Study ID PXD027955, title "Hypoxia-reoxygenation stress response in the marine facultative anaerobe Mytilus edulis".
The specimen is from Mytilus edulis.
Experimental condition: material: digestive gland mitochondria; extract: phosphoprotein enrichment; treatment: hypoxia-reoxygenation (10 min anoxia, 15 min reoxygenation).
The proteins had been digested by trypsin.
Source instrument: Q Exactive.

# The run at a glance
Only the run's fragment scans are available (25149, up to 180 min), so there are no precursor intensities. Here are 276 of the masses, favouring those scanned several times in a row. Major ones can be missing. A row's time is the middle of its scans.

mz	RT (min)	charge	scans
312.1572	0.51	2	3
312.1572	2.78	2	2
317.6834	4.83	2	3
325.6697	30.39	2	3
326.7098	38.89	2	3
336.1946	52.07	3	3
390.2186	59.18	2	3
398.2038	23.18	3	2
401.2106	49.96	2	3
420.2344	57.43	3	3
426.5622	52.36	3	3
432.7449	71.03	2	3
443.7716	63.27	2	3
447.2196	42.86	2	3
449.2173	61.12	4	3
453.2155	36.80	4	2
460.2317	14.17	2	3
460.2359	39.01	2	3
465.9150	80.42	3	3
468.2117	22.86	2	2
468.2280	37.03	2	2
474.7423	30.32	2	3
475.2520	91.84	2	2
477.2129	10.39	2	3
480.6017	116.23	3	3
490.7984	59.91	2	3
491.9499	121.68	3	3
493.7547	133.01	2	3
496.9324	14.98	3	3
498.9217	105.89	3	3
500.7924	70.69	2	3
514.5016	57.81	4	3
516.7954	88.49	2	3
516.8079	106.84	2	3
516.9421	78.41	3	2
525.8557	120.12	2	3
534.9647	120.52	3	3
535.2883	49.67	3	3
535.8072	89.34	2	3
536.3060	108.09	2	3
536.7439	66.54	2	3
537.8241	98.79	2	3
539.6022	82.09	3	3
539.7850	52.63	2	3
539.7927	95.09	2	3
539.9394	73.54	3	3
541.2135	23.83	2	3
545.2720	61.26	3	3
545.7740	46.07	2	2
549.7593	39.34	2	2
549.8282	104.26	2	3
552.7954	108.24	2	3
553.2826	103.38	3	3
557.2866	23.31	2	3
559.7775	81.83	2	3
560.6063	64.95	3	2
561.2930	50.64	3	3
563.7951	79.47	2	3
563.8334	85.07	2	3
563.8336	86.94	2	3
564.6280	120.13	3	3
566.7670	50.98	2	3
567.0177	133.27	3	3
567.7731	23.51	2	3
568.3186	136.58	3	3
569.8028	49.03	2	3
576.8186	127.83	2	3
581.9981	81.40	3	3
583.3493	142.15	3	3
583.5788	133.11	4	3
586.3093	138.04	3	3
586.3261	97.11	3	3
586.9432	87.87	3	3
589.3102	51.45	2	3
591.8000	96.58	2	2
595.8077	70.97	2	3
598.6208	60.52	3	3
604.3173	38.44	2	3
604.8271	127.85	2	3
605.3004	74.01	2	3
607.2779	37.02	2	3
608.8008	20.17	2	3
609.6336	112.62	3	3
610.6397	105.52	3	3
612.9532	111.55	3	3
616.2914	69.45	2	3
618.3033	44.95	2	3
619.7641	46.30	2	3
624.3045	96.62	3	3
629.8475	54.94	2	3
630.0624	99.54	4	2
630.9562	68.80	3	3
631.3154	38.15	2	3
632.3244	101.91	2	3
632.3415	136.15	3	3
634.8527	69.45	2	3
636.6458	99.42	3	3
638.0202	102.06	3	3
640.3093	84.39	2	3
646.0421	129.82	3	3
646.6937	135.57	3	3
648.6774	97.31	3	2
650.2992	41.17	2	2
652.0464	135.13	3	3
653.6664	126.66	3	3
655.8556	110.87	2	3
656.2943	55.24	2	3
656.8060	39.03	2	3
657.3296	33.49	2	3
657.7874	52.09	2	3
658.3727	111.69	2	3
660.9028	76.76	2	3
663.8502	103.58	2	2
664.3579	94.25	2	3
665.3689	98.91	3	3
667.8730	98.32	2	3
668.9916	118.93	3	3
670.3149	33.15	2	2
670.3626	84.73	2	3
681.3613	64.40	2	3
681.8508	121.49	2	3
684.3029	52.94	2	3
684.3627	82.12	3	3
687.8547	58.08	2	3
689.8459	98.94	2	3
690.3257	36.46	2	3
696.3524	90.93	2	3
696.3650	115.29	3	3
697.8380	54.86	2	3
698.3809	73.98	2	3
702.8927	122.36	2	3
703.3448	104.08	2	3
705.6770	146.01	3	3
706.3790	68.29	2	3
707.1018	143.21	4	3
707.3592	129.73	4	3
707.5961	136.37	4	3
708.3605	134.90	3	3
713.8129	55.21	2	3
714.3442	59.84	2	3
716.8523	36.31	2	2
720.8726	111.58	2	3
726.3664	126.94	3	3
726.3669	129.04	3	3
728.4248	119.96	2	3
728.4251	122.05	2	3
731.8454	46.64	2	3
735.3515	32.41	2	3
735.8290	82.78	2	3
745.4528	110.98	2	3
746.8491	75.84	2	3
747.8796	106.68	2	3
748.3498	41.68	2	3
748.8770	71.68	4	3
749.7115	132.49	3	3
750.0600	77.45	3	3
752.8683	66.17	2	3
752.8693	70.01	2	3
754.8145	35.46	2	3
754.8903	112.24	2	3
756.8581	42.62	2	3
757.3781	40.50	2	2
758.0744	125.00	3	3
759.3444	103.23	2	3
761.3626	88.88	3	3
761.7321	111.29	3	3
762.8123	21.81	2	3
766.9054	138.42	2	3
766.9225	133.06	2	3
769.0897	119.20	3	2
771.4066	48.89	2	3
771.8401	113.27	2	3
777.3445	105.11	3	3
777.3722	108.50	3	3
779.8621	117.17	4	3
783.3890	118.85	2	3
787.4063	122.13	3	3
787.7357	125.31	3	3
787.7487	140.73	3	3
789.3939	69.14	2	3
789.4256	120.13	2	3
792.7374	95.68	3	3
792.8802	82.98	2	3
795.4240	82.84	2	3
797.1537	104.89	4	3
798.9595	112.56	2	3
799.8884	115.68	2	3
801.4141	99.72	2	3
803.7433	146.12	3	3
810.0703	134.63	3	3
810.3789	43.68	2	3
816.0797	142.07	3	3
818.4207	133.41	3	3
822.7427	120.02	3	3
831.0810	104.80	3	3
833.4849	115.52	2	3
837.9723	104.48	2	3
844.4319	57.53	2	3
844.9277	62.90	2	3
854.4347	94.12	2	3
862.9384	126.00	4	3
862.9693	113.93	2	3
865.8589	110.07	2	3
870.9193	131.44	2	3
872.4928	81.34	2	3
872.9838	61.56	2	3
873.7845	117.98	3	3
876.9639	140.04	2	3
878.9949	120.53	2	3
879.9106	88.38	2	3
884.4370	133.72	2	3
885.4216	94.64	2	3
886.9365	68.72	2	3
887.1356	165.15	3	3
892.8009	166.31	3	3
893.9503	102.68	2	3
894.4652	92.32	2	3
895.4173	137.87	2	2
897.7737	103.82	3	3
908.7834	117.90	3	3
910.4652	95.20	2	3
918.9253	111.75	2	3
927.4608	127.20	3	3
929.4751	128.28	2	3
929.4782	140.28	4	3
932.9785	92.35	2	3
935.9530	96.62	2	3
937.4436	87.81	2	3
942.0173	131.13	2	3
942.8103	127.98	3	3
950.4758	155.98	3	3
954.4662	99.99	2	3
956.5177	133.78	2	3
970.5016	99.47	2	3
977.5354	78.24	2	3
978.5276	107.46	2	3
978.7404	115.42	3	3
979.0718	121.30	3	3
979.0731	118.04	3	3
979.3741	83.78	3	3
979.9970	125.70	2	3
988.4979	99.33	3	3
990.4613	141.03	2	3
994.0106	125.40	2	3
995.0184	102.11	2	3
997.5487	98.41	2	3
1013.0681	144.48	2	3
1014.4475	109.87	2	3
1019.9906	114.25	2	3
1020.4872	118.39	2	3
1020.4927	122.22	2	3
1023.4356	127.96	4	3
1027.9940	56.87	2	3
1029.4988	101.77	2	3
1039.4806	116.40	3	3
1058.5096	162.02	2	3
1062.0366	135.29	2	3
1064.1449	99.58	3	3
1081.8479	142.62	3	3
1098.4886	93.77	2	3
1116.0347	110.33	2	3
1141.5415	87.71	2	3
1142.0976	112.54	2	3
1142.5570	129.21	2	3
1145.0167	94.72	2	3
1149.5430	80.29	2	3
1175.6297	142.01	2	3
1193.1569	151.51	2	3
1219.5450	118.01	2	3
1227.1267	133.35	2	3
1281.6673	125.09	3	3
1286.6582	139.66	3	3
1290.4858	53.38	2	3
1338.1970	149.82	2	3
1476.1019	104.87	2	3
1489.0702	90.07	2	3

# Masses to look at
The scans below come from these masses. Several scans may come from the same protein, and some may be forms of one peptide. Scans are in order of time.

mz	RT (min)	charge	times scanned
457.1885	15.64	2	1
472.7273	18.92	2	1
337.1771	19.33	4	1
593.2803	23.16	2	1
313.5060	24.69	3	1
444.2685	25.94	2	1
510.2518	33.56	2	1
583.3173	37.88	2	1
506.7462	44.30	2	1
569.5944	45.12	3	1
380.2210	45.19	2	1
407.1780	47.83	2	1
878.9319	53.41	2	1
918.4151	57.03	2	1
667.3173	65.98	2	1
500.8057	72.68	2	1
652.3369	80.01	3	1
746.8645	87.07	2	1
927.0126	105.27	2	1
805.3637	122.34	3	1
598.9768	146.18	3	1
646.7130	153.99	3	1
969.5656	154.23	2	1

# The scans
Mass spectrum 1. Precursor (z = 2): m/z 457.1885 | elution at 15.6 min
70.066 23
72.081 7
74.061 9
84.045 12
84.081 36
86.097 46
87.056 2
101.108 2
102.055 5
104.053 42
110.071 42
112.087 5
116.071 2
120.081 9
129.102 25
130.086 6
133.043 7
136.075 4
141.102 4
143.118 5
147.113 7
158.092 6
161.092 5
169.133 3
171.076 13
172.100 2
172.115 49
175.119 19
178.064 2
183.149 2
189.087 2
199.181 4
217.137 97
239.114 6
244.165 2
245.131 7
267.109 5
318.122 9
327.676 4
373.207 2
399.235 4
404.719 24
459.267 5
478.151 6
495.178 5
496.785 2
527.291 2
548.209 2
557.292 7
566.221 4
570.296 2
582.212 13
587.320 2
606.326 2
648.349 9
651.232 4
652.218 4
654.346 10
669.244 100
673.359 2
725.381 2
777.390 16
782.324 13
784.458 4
Peak annotations: Imm-L/I = 86.10; Imm-M = 104.05; Imm-R-NH3 = 112.09; Imm-C(cam) = 133.04; y1-NH3 = 158.09; y1 = 175.12; a2 = 217.14; b2 = 245.13; y2-NH3 = 318.12; y3-NH3 = 478.15; y3 = 495.18; y4 = 582.21; y5-H2O = 651.23; y5-NH3 = 652.22; y5 = 669.24; y6 = 782.32
Proposed sequence: MISSC[+57.0215]C[+57.0215]R
Match confidence: 95%
Other possibilities: MLSSC[+57.0215]C[+57.0215]R [5%]
From: STXBP1 (MEDL_53419, A0A8S3UIT7)

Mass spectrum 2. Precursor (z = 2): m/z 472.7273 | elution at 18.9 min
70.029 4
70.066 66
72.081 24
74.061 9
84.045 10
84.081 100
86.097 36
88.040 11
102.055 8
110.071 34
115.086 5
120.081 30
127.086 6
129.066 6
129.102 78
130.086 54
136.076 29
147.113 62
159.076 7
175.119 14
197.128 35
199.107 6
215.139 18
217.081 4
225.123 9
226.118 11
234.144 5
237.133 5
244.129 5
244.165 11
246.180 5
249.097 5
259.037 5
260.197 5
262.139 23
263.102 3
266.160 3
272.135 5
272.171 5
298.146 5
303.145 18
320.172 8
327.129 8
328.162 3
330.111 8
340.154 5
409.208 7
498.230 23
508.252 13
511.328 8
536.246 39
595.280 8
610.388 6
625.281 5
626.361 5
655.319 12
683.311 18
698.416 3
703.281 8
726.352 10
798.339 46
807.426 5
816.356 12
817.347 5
Peak annotations: Imm-E-H2O = 84.05; Imm-K-NH3 = 84.08; Imm-D = 88.04; Imm-E = 102.06; Imm-F = 120.08; y1-H2O = 129.10; y1-NH3 = 130.09; Imm-Y = 136.08; y1 = 147.11; y2-H2O = 244.13; y2 = 262.14; b2-NH3 = 303.15; b2 = 320.17; y3 = 409.21; a4 = 508.25; b4 = 536.25; y5 = 625.28; a5 = 655.32; b5 = 683.31; b6 = 798.34
Proposed sequence: YRSEFDK
Match confidence: 98%
From: STXBP1 (MEDL_53419, A0A8S3UIT7)

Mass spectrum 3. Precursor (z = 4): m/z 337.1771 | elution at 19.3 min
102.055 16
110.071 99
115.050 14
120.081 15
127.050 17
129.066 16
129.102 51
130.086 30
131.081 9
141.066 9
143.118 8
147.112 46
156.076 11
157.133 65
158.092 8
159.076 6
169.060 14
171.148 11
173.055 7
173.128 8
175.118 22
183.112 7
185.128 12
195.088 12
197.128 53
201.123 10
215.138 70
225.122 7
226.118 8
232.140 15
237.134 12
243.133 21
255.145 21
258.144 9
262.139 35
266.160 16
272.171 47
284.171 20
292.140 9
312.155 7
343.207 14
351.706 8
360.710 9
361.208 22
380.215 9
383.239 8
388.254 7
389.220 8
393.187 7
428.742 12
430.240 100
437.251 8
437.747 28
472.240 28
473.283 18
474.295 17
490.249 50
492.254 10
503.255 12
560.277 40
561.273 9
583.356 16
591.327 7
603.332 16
Peak annotations: Imm-E = 102.06; Imm-H = 110.07; y1-H2O = 129.10; y1-NH3 = 130.09; y1 = 147.11; a2 = 215.14; b2-H2O = 225.12; b2 = 243.13; y2-H2O = 266.16; y2 = 284.17; PGH internal = 292.14; y6-H2O++ = 351.71; y6++ = 360.71; y7-H2O++ = 380.22; y3 = 383.24; y7++ = 389.22; PGHT internal = 393.19; y8-H2O++ = 428.74; HTVV internal = 437.25; y8++ = 437.75; PGHTV internal = 492.25; y5 = 583.36; PGHTVV internal = 591.33
Proposed sequence: LEGGDPGHTVVHK
Match confidence: 99%
From: UspA domain-containing protein (MEDL_44993, A0A8S3TPE3)

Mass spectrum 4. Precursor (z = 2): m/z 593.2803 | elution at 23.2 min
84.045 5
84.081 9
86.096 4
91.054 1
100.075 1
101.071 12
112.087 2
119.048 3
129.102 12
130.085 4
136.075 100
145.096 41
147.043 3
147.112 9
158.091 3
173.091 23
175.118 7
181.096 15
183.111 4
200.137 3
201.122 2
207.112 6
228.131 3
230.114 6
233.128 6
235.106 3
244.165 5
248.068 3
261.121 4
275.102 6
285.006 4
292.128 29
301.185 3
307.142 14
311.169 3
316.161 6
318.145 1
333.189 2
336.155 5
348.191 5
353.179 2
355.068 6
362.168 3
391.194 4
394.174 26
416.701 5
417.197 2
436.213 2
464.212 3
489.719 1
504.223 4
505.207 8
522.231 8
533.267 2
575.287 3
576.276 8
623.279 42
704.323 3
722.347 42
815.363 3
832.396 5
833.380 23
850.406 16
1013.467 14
Peak annotations: Imm-Q-NH3 = 84.05; Imm-K-NH3 = 84.08; Imm-Q = 101.07; y1-H2O = 129.10; y1-NH3 = 130.09; Imm-Y = 136.08; a2 = 145.10; y1 = 147.11; b2 = 173.09; VT-H2O internal = 183.11; QV-CO internal = 200.14; VT internal = 201.12; AY-CO internal = 207.11; QV internal = 228.13; TQ internal = 230.11; AY internal = 235.11; SC[+57.0215] internal = 248.07; YQ internal = 292.13; y2 = 307.14; b3-H2O = 318.15; b3 = 336.16; YQV internal = 391.19; y3 = 394.17; y7-H2O++ = 416.70; y7-NH3++ = 417.20; b4 = 464.21; y4-H2O = 504.22; y4-NH3 = 505.21; y4 = 522.23; y5 = 623.28; y6 = 722.35; y7-H2O = 832.40; y7-NH3 = 833.38; y7 = 850.41; y8 = 1013.47
Proposed sequence: TAYQVTQSC[+57.0215]K
Match confidence: 99%
From: STXBP1 (MEDL_53419, A0A8S3UIT7)

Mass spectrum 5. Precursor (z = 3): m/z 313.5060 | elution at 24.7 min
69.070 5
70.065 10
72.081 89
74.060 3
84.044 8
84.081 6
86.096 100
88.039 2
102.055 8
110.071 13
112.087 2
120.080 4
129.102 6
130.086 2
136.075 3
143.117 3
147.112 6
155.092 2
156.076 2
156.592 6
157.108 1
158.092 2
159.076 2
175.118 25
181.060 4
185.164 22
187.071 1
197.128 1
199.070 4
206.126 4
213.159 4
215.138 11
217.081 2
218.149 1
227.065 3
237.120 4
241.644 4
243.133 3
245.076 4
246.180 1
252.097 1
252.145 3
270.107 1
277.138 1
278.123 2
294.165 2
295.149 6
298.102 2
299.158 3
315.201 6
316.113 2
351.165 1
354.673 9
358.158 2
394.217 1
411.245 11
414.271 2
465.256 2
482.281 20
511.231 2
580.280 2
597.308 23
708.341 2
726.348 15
Peak annotations: Imm-V = 72.08; Imm-E-H2O = 84.04; Imm-L/I = 86.10; Imm-D = 88.04; Imm-E = 102.06; Imm-H = 110.07; Imm-R-NH3 = 112.09; y2++ = 156.59; y1-H2O = 157.11; y1-NH3 = 158.09; DA-CO internal = 159.08; y1 = 175.12; a2 = 185.16; DA internal = 187.07; y3++ = 206.13; b2 = 213.16; IE-CO internal = 215.14; ED-CO internal = 217.08; ED-H2O internal = 227.07; y4++ = 241.64; IE internal = 243.13; ED internal = 245.08; y2-H2O = 294.17; y2-NH3 = 295.15; EDA-H2O internal = 298.10; y5++ = 299.16; EDA internal = 316.11; y6-H2O++ = 354.67; IED internal = 358.16; y3-NH3 = 394.22; y3 = 411.25; y4-NH3 = 465.26; y4 = 482.28; y5-NH3 = 580.28; y5 = 597.31; y6-H2O = 708.34; y6 = 726.35
Proposed sequence: VIEDAVHR
Match confidence: 99%
From: Isocitrate dehydrogenase [NAD] subunit, mitochondrial (MEDL_6289, A0A8S3Q4Y3)

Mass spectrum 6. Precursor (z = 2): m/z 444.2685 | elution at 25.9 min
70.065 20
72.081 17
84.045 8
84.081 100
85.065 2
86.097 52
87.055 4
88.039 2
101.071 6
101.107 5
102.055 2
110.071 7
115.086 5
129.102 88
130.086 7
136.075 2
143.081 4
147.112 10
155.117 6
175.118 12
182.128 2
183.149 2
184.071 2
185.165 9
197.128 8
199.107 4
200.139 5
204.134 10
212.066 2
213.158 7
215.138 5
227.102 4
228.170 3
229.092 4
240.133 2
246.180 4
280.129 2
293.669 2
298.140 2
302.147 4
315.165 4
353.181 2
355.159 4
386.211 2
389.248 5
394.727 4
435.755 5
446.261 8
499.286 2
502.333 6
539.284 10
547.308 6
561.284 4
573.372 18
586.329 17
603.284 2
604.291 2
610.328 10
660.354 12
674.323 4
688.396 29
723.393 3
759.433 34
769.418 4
Peak annotations: Imm-K-NH3 = 84.08; Imm-L/I = 86.10; Imm-D = 88.04; a1 = 101.11; y1 = 175.12; b2-H2O = 182.13; b2 = 200.14; b3-NH3 = 298.14; b3 = 315.17; y3 = 389.25; prec-NH3++ = 435.76; b5 = 499.29; y4 = 502.33; y5 = 573.37; y6 = 688.40; y7 = 759.43
Proposed sequence: KADALTLR
Match confidence: 99%
From: ATPeV1D (MEDL_53094, A0A8S3UEZ0)

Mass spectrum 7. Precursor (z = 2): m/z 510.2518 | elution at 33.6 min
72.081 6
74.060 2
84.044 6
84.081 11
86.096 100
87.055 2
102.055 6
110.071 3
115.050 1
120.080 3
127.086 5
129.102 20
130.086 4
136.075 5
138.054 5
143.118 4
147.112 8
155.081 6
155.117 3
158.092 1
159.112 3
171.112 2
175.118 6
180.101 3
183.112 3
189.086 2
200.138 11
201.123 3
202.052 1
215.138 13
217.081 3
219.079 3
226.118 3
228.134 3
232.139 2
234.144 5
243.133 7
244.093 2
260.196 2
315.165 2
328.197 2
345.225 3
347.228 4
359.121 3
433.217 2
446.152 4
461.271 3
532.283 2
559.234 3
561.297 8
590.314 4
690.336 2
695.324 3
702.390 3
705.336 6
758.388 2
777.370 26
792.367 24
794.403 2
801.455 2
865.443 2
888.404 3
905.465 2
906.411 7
Peak annotations: Imm-E-H2O = 84.04; Imm-K-NH3 = 84.08; Imm-L/I = 86.10; a2 = 87.06; Imm-E = 102.06; b2 = 115.05; y1-H2O = 129.10; y1-NH3 = 130.09; GI-CO internal = 143.12; y1 = 147.11; GI internal = 171.11; IS-H2O internal = 183.11; a3 = 200.14; IS internal = 201.12; b3 = 228.13; y2 = 234.14; EN internal = 244.09; b4 = 315.17; y3 = 347.23; DEN internal = 359.12; SDEN internal = 446.15; y4 = 461.27; b6 = 559.23; y5 = 590.31; y6 = 705.34; y7 = 792.37
Proposed sequence: GGISDENLSK
Match confidence: 99%
From: a variant or close relative of STXBP1 (MEDL_53419, A0A8S3UIT7)
Likely interfering peptide: AM[+15.9949]VGIVSGGGR/2 at m/z 510.27, with y1 = 175.12; b2 = 219.08; y2 = 232.14; y5 = 433.22; y6 = 532.28; y8 = 702.39; y9 = 801.46

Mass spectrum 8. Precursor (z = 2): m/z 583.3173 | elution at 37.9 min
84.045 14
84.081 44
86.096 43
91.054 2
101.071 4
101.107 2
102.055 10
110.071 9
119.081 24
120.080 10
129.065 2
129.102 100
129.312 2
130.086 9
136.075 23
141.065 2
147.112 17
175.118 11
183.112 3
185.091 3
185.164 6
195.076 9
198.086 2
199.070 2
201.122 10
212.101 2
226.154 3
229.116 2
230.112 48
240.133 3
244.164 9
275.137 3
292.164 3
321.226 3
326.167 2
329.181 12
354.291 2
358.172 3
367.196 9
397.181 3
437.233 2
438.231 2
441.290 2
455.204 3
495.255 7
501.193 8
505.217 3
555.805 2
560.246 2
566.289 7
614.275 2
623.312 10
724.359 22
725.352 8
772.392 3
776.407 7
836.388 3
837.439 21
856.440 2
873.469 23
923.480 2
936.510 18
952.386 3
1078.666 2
Peak annotations: Imm-Q-NH3 = 84.05; Imm-K-NH3 = 84.08; Imm-L/I = 86.10; Imm-Q = 101.07; Imm-K = 101.11; GA internal = 129.07; y1-H2O = 129.10; y1-NH3 = 130.09; Imm-Y = 136.08; y1 = 147.11; b2-H2O = 212.10; b2 = 230.11; y6-NH3++ = 275.14; y2-H2O = 292.16; b3 = 329.18; y3 = 367.20; y4 = 438.23; y5 = 495.26; y6 = 566.29; y7 = 623.31; y8 = 724.36; y9 = 837.44; b10 = 856.44; y10 = 936.51
Proposed sequence: TQVITGAGAGYK
Match confidence: 90%
From: inositol-phosphate phosphatase (MEDL_39721, A0A8S3T057)

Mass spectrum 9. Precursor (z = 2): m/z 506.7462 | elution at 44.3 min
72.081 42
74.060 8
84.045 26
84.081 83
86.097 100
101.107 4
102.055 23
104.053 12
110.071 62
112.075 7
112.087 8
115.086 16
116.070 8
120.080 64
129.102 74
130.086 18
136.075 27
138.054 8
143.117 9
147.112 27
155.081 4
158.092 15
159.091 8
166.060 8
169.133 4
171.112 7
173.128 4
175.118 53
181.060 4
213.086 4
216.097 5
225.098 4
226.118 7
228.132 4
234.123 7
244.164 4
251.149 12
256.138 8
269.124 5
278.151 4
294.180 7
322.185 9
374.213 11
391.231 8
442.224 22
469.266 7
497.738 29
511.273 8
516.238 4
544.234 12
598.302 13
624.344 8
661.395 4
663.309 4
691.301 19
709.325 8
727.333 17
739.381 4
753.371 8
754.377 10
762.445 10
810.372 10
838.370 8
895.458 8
Peak annotations: Imm-E-H2O = 84.05; a1 = 102.06; Imm-R-NH3 = 112.09; Imm-F = 120.08; y1-NH3 = 158.09; y1 = 175.12; b2-NH3 = 269.12; y2 = 322.19; y6++ = 442.22; prec-H2O++ = 497.74; a4 = 516.24; b4 = 544.23; y4 = 598.30; a5 = 663.31; b5 = 691.30; y5-H2O = 709.33; y5 = 727.33; a6 = 810.37; b6 = 838.37
Proposed sequence: EREEFFR
Match confidence: 99%
From: ATPeV1D (MEDL_53094, A0A8S3UEZ0)

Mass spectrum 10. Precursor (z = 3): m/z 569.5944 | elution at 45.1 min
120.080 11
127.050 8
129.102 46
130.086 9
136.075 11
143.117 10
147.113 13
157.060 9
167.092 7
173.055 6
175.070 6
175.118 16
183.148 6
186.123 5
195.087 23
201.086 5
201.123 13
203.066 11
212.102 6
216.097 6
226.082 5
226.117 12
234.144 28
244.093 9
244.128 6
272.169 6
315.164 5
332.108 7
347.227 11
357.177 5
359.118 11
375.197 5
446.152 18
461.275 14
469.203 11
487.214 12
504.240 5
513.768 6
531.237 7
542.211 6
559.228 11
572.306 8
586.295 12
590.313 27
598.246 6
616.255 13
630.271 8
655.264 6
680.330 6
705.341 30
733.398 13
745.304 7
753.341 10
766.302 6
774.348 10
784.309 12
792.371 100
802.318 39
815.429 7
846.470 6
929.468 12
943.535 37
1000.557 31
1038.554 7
Peak annotations: y1-H2O = 129.10; y1-NH3 = 130.09; y1 = 147.11; b2 = 173.06; SD-CO internal = 175.07; AE internal = 201.09; IS internal = 201.12; SD internal = 203.07; EN-CO internal = 216.10; EN-H2O internal = 226.08; y2 = 234.14; EN internal = 244.09; DK internal = 244.13; DKA internal = 315.16; SDE internal = 332.11; y3 = 347.23; ENL internal = 357.18; DEN internal = 359.12; SDEN internal = 446.15; y4 = 461.28; b5-H2O = 469.20; b5 = 487.21; b11++ = 559.23; y5-H2O = 572.31; y5 = 590.31; b6-H2O = 598.25; b6 = 616.26; y6 = 705.34; b7 = 745.30; b8-H2O = 784.31; y7 = 792.37; b8 = 802.32
Proposed sequence: GDDKAEEGISDENLSK
Match confidence: 99%
From: STXBP1 (MEDL_53419, A0A8S3UIT7)

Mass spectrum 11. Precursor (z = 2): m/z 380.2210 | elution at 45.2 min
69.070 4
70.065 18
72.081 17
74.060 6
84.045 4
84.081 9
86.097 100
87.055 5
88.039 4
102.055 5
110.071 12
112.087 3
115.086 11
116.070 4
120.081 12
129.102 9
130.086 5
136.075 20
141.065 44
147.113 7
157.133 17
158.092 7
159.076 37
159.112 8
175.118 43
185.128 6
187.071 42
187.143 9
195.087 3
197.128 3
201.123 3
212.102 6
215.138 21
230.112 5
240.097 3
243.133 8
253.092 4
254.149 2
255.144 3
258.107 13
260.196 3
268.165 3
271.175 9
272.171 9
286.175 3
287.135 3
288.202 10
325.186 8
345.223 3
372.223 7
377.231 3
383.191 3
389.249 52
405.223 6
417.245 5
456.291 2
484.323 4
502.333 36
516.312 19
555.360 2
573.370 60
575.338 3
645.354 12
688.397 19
Relative to scan 6, this peptide measures about 128.10 Da lighter. The peaks in common include scan 6's y1, y3, y4, y5 and y6. Shifted by that mass: that scan's b3 to 187.07 (b2 here).
Peak annotations: Imm-T = 74.06; Imm-L/I = 86.10; Imm-D = 88.04; Imm-R-NH3 = 112.09; AL-CO internal = 157.13; y1-NH3 = 158.09; a2 = 159.08; y1 = 175.12; AL internal = 185.13; b2 = 187.07; LT-CO internal = 187.14; LT-H2O internal = 197.13; LT internal = 215.14; a3 = 230.11; b3-H2O = 240.10; b3 = 258.11; ALT-H2O internal = 268.17; y2-NH3 = 271.18; ALT internal = 286.18; y2 = 288.20; y3-NH3 = 372.22; y3 = 389.25; y4-H2O = 484.32; y4 = 502.33; y5-H2O = 555.36; y5 = 573.37; y6 = 688.40
Proposed sequence: ADALTLR
Match confidence: 99%
From: ATPeV1D (MEDL_53094, A0A8S3UEZ0)

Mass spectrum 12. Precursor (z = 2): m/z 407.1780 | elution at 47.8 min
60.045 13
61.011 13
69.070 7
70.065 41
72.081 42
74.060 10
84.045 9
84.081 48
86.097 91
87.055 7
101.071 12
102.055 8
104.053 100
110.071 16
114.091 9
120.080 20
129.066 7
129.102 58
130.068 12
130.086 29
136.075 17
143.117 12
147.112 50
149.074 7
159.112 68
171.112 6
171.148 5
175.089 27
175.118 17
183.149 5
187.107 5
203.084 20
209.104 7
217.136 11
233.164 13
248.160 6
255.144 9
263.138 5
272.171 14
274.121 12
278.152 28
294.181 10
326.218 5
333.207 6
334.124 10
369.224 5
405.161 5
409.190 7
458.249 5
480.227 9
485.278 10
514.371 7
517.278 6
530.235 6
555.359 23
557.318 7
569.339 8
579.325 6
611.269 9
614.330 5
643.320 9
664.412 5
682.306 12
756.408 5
Peak annotations: Imm-K-NH3 = 84.08; Imm-M = 104.05; y1-H2O = 129.10; y1-NH3 = 130.09; y1 = 147.11; a2 = 175.09; b2 = 203.08; AMA internal = 274.12; y2 = 278.15; b3 = 334.12; b4 = 405.16; y3 = 409.19; y4 = 480.23; y5 = 611.27; y6 = 682.31
Proposed sequence: MAMAMMK
Match confidence: 99%
From: ATPeV1D (MEDL_53094, A0A8S3UEZ0)

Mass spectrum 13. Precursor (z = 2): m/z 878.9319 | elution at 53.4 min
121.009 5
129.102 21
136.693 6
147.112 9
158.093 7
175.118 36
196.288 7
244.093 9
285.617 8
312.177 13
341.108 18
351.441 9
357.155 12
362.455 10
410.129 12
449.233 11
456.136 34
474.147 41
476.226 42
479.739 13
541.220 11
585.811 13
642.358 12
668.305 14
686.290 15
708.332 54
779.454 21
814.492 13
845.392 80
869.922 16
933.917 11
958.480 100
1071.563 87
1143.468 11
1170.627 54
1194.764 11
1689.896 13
Peak annotations: y1-NH3 = 158.09; y1 = 175.12; b2 = 244.09; y2 = 312.18; b3-H2O = 341.11; y3 = 449.23; b4-H2O = 456.14; b4 = 474.15; y7++ = 479.74; y9++ = 585.81; y10++ = 642.36; b6 = 686.29; y5 = 708.33; y6 = 845.39; prec-H2O++ = 869.92; y7 = 958.48; y8 = 1071.56; y9 = 1170.63
Proposed sequence: ENDDIVILHC[+57.0215]VHHR
Match confidence: 99%
From: UspA domain-containing protein (MEDL_44993, A0A8S3TPE3)

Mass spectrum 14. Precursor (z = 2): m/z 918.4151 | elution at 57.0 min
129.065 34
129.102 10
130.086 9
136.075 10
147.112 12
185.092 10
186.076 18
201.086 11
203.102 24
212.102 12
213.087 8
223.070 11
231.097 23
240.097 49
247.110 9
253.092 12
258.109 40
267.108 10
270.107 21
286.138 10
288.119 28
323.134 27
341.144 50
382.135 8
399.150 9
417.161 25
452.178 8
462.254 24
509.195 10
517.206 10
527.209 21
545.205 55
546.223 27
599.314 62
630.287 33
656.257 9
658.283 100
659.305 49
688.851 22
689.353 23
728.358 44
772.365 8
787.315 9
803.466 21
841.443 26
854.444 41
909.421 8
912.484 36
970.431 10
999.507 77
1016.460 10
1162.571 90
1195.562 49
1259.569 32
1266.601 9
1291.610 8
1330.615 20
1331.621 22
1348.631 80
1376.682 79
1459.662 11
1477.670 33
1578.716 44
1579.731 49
Peak annotations: y1-H2O = 129.10; y1-NH3 = 130.09; Imm-Y = 136.08; y1 = 147.11; TE-CO internal = 203.10; TE-H2O internal = 213.09; TE internal = 231.10; b2-H2O = 240.10; b2 = 258.11; EH internal = 267.11; TEG-H2O internal = 270.11; TEG internal = 288.12; b3-H2O = 341.14; TEGE internal = 417.16; y4 = 462.25; b5-H2O = 527.21; y5 = 599.31; b6-H2O = 656.26; y6 = 728.36; b14-NH3++ = 787.32; y7 = 841.44; prec-H2O++ = 909.42; y8 = 912.48; y9 = 999.51; y10 = 1162.57; y11 = 1291.61; y12-H2O = 1330.62; y12-NH3 = 1331.62; y12 = 1348.63; y13-H2O = 1459.66; y13 = 1477.67; y14 = 1578.72; y14 13C = 1579.73
Proposed sequence: EQTEGEYSALEHESVK
Match confidence: 99%
From: Isocitrate dehydrogenase [NAD] subunit, mitochondrial (MEDL_6289, A0A8S3Q4Y3)

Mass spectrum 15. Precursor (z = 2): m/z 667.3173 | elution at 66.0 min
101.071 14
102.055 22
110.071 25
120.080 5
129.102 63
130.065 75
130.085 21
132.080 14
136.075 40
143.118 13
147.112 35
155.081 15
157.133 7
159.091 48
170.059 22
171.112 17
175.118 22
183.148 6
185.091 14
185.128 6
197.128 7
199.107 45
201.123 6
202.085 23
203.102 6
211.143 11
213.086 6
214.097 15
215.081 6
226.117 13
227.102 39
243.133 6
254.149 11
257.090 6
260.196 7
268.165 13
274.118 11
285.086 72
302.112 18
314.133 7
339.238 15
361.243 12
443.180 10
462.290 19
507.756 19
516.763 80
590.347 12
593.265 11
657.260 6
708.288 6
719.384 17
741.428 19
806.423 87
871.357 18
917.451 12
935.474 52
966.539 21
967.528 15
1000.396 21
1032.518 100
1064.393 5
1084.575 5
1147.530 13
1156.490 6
Peak annotations: Imm-Q = 101.07; Imm-E = 102.06; y1-H2O = 129.10; y1-NH3 = 130.09; y1 = 147.11; Imm-W = 159.09; DP-CO internal = 185.09; PE-CO internal = 199.11; TT internal = 203.10; DP internal = 213.09; PE internal = 227.10; y2 = 260.20; a2 = 274.12; b2 = 302.11; PES internal = 314.13; y3 = 361.24; y4 = 462.29; y9-H2O++ = 507.76; y9++ = 516.76; y5 = 590.35; y6 = 719.38; y7 = 806.42; y8-H2O = 917.45; y9 = 1032.52
Proposed sequence: WDPESEQTTLK
Match confidence: 99%
From: ABCC4 (MEDL_50747, A0A8S3TXI7)

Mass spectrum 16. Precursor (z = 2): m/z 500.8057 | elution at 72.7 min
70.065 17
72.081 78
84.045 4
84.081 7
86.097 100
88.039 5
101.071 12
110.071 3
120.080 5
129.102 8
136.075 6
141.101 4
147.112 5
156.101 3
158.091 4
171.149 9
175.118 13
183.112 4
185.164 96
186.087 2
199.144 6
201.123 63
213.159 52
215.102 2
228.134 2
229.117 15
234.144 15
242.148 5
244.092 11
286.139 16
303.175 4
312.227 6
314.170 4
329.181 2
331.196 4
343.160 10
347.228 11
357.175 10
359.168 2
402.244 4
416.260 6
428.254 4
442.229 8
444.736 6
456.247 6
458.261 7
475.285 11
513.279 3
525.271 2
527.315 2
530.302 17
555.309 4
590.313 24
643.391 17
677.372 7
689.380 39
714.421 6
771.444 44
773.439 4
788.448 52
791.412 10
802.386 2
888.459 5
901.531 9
Peak annotations: Imm-V = 72.08; Imm-Q-NH3 = 84.05; Imm-K-NH3 = 84.08; Imm-L/I = 86.10; Imm-D = 88.04; Imm-Q = 101.07; y1-H2O = 129.10; y1 = 147.11; VV-CO internal = 171.15; LS-H2O internal = 183.11; a2 = 185.16; VV internal = 199.14; LS internal = 201.12; b2 = 213.16; VD internal = 215.10; y2 = 234.14; QL internal = 242.15; DQ internal = 244.09; b3 = 312.23; VVD internal = 314.17; QLS internal = 329.18; VDQ internal = 343.16; y3 = 347.23; DQL internal = 357.18; VVDQ internal = 442.23; VDQL internal = 456.25; y4-NH3 = 458.26; y4 = 475.29; y5 = 590.31; y6 = 689.38; y7 = 788.45; y8 = 901.53
Proposed sequence: VLVVDQLSK
Match confidence: 99%
From: STXBP1 (MEDL_53419, A0A8S3UIT7)

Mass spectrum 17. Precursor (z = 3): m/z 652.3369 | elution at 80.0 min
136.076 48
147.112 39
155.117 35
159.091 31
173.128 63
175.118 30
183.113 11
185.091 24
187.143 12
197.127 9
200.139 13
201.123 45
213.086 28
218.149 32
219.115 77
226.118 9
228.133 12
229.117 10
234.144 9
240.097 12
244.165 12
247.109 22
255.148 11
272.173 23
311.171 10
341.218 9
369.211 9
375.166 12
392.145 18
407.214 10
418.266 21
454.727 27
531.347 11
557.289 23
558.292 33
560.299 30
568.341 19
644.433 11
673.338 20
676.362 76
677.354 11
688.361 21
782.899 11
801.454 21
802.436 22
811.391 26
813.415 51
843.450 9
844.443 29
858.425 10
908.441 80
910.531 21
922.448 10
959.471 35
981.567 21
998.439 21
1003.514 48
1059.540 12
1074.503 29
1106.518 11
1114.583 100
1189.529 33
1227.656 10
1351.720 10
Peak annotations: y1 = 147.11; b2-CH4SO = 183.11; y2-H2O = 200.14; y2-NH3 = 201.12; y2 = 218.15; a2 = 219.12; b2 = 247.11; b3-CH4SO = 311.17; b3 = 375.17; y4 = 418.27; y5 = 531.35; y6 = 644.43; y13++ = 676.36; y8 = 910.53; y9 = 981.57; y13 = 1351.72
Proposed sequence: M[+15.9949]VQQTGPSEAEHLLSIAK
Match confidence: 99%
From: ABCC4 (MEDL_50747, A0A8S3TXI7)

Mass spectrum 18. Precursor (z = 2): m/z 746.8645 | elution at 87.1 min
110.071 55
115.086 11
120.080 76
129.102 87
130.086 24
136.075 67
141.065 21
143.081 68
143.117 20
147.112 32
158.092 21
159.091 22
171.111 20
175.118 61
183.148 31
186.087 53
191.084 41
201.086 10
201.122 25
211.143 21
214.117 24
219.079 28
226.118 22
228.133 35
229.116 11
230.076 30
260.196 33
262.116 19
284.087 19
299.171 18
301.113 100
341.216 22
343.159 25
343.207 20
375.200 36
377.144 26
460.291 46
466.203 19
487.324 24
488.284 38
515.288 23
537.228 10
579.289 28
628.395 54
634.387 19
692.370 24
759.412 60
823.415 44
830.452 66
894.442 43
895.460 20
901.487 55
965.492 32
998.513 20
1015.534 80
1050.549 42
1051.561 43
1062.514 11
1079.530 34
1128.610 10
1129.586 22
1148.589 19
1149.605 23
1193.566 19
Peak annotations: a2 = 158.09; y1 = 175.12; b2 = 186.09; b3-NH3 = 284.09; LNA internal = 299.17; b3 = 301.11; NDL internal = 343.16; y4 = 466.20; y5-CH4SO = 515.29; y5 = 579.29; y6 = 692.37; y7-CH4SO = 759.41; y7 = 823.42; y8-CH4SO = 830.45; y8 = 894.44; y9-CH4SO = 901.49; y9 = 965.49; y10-CH4SO = 1015.53; y10 = 1079.53; y11-CH4SO = 1128.61
Proposed sequence: ANDLNAAMIIM[+15.9949]GSR
Match confidence: 99%
From: UspA domain-containing protein (MEDL_44993, A0A8S3TPE3)

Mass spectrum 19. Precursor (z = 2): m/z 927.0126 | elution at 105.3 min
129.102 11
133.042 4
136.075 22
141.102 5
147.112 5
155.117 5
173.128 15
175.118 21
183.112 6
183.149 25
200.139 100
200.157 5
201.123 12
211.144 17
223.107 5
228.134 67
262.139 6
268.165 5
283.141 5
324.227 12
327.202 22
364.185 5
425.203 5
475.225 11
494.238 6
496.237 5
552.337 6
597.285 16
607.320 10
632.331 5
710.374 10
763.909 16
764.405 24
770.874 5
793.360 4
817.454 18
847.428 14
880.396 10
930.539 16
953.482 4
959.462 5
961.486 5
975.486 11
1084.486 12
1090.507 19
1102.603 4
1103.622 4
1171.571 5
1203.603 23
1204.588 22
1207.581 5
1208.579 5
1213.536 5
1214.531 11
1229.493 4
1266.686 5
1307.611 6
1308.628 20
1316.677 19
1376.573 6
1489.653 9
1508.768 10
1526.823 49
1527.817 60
Peak annotations: y1-H2O = 129.10; Imm-Y = 136.08; y1 = 147.11; PI-CO internal = 183.15; a2 = 200.14; PI internal = 211.14; b2 = 228.13; y2 = 262.14; PIL internal = 324.23; b3 = 327.20; y3 = 425.20; y4 = 496.24; PILLD internal = 552.34; y5 = 597.29; y6 = 710.37; y13++ = 763.91; y13++ 13C = 764.41; y7 = 847.43; y8 = 975.49; y9 = 1090.51; y10 = 1203.60; y11 = 1316.68; y13 = 1526.82; y13 13C = 1527.82
Proposed sequence: NIVPILLDQHITAYDK
Match confidence: 99%
From: STXBP1 (MEDL_53419, A0A8S3UIT7)

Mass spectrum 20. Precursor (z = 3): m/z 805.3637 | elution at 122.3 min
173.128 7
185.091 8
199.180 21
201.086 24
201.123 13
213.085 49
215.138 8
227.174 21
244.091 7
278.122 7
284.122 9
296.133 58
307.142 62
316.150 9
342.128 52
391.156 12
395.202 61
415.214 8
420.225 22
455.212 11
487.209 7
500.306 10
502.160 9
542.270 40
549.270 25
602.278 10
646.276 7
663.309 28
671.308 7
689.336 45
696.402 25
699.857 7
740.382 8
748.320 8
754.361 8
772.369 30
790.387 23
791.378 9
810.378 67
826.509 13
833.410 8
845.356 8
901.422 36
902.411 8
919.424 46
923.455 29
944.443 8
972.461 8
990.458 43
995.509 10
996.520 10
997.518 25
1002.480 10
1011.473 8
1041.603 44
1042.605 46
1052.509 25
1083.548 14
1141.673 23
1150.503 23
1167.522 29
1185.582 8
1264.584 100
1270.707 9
Peak annotations: PD-CO internal = 185.09; EA internal = 201.09; PD internal = 213.09; NE internal = 244.09; b3-H2O = 278.12; b3 = 296.13; y2 = 307.14; PDE internal = 342.13; FNE internal = 391.16; b4 = 395.20; y3 = 420.23; PDEL internal = 455.21; C[+57.0215]PDE internal = 502.16; b5 = 542.27; y4 = 549.27; PDELF internal = 602.28; y5-NH3 = 646.28; y5 = 663.31; b6 = 689.34; y12++ = 748.32; b7-H2O = 772.37; b7 = 790.39; y6 = 810.38; b8-H2O = 901.42; b8 = 919.42; y7 = 923.46; b9-H2O = 972.46; b9 = 990.46; y8 = 1052.51; b10 = 1150.50; y9 = 1167.52; y10 = 1264.58
Proposed sequence: SAHVFFTEAC[+57.0215]PDELFNELC[+57.0215]K
Match confidence: 99%
From: STXBP1 (MEDL_53419, A0A8S3UIT7)

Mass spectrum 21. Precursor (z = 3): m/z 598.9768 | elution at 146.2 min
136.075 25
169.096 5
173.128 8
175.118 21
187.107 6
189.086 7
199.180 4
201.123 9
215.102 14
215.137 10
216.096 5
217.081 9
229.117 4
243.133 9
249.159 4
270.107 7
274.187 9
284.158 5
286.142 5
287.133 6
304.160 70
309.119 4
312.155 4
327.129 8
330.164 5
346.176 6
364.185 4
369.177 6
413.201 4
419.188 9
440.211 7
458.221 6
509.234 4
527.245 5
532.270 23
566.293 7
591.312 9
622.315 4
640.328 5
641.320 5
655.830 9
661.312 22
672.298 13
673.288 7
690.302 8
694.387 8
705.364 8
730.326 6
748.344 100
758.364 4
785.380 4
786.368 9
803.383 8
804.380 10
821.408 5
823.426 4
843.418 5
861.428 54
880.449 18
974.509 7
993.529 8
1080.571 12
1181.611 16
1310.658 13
Peak annotations: Imm-Y = 136.08; LS-CO internal = 173.13; y1 = 175.12; SE-CO internal = 189.09; LS internal = 201.12; a2 = 215.14; NT internal = 216.10; SE internal = 217.08; LD internal = 229.12; b2 = 243.13; y2-NH3 = 287.13; y2 = 304.16; ISE-H2O internal = 312.16; ISE internal = 330.16; LSY-H2O internal = 346.18; LSY internal = 364.19; y3 = 419.19; b4-H2O = 440.21; b4 = 458.22; y4 = 532.27; b6-H2O = 640.33; y5 = 661.31; y6-H2O = 730.33; y6 = 748.34; b7-H2O = 803.38; b7-NH3 = 804.38; b7 = 821.41; y7-H2O = 843.42; y7 = 861.43; y8 = 974.51
Proposed sequence: IENTLSYIISELDER
Match confidence: 99%
From: ATPeV1D (MEDL_53094, A0A8S3UEZ0)
Likely interfering peptide: VDATVETSLGEKYEVR/3 at m/z 599.31, with b2 = 215.10; y2 = 274.19; y4 = 566.29; y5 = 694.39; y6 = 823.43; y7 = 880.45; y8 = 993.53; y9 = 1080.57; y10 = 1181.61; y11 = 1310.66

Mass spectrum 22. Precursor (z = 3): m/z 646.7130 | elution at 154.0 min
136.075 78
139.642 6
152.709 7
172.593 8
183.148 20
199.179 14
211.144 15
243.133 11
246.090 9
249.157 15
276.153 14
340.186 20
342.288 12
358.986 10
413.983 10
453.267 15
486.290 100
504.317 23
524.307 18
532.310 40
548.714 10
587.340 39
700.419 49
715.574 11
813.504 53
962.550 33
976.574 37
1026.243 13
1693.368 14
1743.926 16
Peak annotations: Imm-Y = 136.08; PL-CO internal = 183.15; PL internal = 211.14; LE internal = 243.13; y2 = 276.15; b3 = 340.19; PLLE internal = 453.27; y4 = 486.29; PLLEA internal = 524.31; b5-H2O = 532.31; y5 = 587.34; y6 = 700.42; y7 = 813.50; b9 = 962.55; y8 = 976.57
Proposed sequence: EPLPLLEAVYLLTPIEK
Match confidence: 90%
From: STXBP1 (MEDL_53419, A0A8S3UIT7)

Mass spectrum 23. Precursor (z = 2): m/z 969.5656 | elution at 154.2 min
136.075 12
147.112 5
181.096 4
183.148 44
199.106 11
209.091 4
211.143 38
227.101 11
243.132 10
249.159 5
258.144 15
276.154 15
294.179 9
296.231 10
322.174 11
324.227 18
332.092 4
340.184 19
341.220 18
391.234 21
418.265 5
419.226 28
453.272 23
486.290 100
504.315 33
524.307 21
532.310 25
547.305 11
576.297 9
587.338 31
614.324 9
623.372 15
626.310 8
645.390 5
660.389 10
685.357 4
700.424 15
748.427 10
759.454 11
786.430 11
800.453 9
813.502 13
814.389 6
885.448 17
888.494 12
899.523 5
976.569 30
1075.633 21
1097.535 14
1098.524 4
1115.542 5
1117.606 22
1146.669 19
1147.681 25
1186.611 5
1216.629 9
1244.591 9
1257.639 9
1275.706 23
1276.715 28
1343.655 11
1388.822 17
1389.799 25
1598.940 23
The same neutral mass as scan 22, at another charge and at about the same time. Recurring here: that scan's b3, y2, y4, y5, y6, y7 and y8.
Peak annotations: Imm-Y = 136.08; y1 = 147.11; PL-CO internal = 183.15; a2 = 199.11; b2-H2O = 209.09; PL internal = 211.14; b2 = 227.10; LE internal = 243.13; y2-H2O = 258.14; y2 = 276.15; b3-H2O = 322.17; LPL internal = 324.23; b3 = 340.18; b4-H2O = 419.23; PLLE internal = 453.27; y4 = 486.29; PLLEA internal = 524.31; b5-H2O = 532.31; y5 = 587.34; PLLEAV internal = 623.37; b6-H2O = 645.39; y6 = 700.42; y7 = 813.50; y8 = 976.57; y9 = 1075.63; y10 = 1146.67; y10 13C = 1147.68; y11 = 1275.71; y11 13C = 1276.72; y14 = 1598.94
Proposed sequence: EPLPLLEAVYLLTPIEK
Match confidence: 99%
From: STXBP1 (MEDL_53419, A0A8S3UIT7)
Likely interfering peptide: YLSIHAEAPDFVDM[+15.9949]SVTQEVLETGIK/3 at m/z 970.15, with y4 = 418.27; y5 = 547.31; b5 = 614.32; y6 = 660.39; y7 = 759.45; b8 = 885.45; y8 = 888.49; y10 = 1117.61; b11 = 1244.59; b12 = 1343.66

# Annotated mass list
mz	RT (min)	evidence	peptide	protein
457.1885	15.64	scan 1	MISSC[+57.0215]C[+57.0215]R	STXBP1 (A0A8S3UIT7)
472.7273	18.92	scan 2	YRSEFDK	STXBP1 (A0A8S3UIT7)
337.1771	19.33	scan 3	LEGGDPGHTVVHK	UspA domain-containing protein (A0A8S3TPE3)
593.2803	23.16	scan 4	TAYQVTQSC[+57.0215]K	STXBP1 (A0A8S3UIT7)
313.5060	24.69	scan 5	VIEDAVHR	Isocitrate dehydrogenase [NAD] subunit, mitochondrial (A0A8S3Q4Y3)
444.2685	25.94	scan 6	KADALTLR	ATPeV1D (A0A8S3UEZ0)
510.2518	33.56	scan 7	GGISDENLSK	a variant or close relative of STXBP1 (A0A8S3UIT7)
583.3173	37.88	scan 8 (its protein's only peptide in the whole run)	TQVITGAGAGYK	inositol-phosphate phosphatase (A0A8S3T057) (rests on one peptide)
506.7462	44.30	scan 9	EREEFFR	ATPeV1D (A0A8S3UEZ0)
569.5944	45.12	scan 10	GDDKAEEGISDENLSK	STXBP1 (A0A8S3UIT7)
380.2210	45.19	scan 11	ADALTLR	ATPeV1D (A0A8S3UEZ0)
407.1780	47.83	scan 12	MAMAMMK	ATPeV1D (A0A8S3UEZ0)
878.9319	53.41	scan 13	ENDDIVILHC[+57.0215]VHHR	UspA domain-containing protein (A0A8S3TPE3)
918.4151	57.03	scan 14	EQTEGEYSALEHESVK	Isocitrate dehydrogenase [NAD] subunit, mitochondrial (A0A8S3Q4Y3)
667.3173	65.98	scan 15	WDPESEQTTLK	ABCC4 (A0A8S3TXI7)
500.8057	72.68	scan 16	VLVVDQLSK	STXBP1 (A0A8S3UIT7)
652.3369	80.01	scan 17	M[+15.9949]VQQTGPSEAEHLLSIAK	ABCC4 (A0A8S3TXI7)
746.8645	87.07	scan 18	ANDLNAAMIIM[+15.9949]GSR	UspA domain-containing protein (A0A8S3TPE3)
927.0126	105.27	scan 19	NIVPILLDQHITAYDK	STXBP1 (A0A8S3UIT7)
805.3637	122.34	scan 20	SAHVFFTEAC[+57.0215]PDELFNELC[+57.0215]K	STXBP1 (A0A8S3UIT7)
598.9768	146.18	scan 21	IENTLSYIISELDER	ATPeV1D (A0A8S3UEZ0)
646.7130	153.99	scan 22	EPLPLLEAVYLLTPIEK	STXBP1 (A0A8S3UIT7)
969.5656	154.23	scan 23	EPLPLLEAVYLLTPIEK	STXBP1 (A0A8S3UIT7)

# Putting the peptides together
- Scans 1, 2, 4, 7, 10, 16, 19, 20, 22 and 23: 9 peptides of STXBP1 (MEDL_53419, A0A8S3UIT7) or of its close relatives.
- Scans 3, 13 and 18: 3 peptides of UspA domain-containing protein (MEDL_44993, A0A8S3TPE3). These scans cover residues 32-45 and 96-122 of its 152 residues.
- Scans 5 and 14: 2 peptides of Isocitrate dehydrogenase [NAD] subunit, mitochondrial (MEDL_6289, A0A8S3Q4Y3). These scans cover residues 167-182 and 346-353 of its 385 residues.
- Scans 6, 9, 11, 12 and 21: 5 peptides of ATPeV1D (MEDL_53094, A0A8S3UEZ0). These scans cover residues 14-20, 36-43 and 180-201 of its 251 residues.
- Scans 15 and 17: 2 peptides of ABCC4 (MEDL_50747, A0A8S3TXI7). These scans cover residues 199-209 and 1023-1040 of its 1204 residues.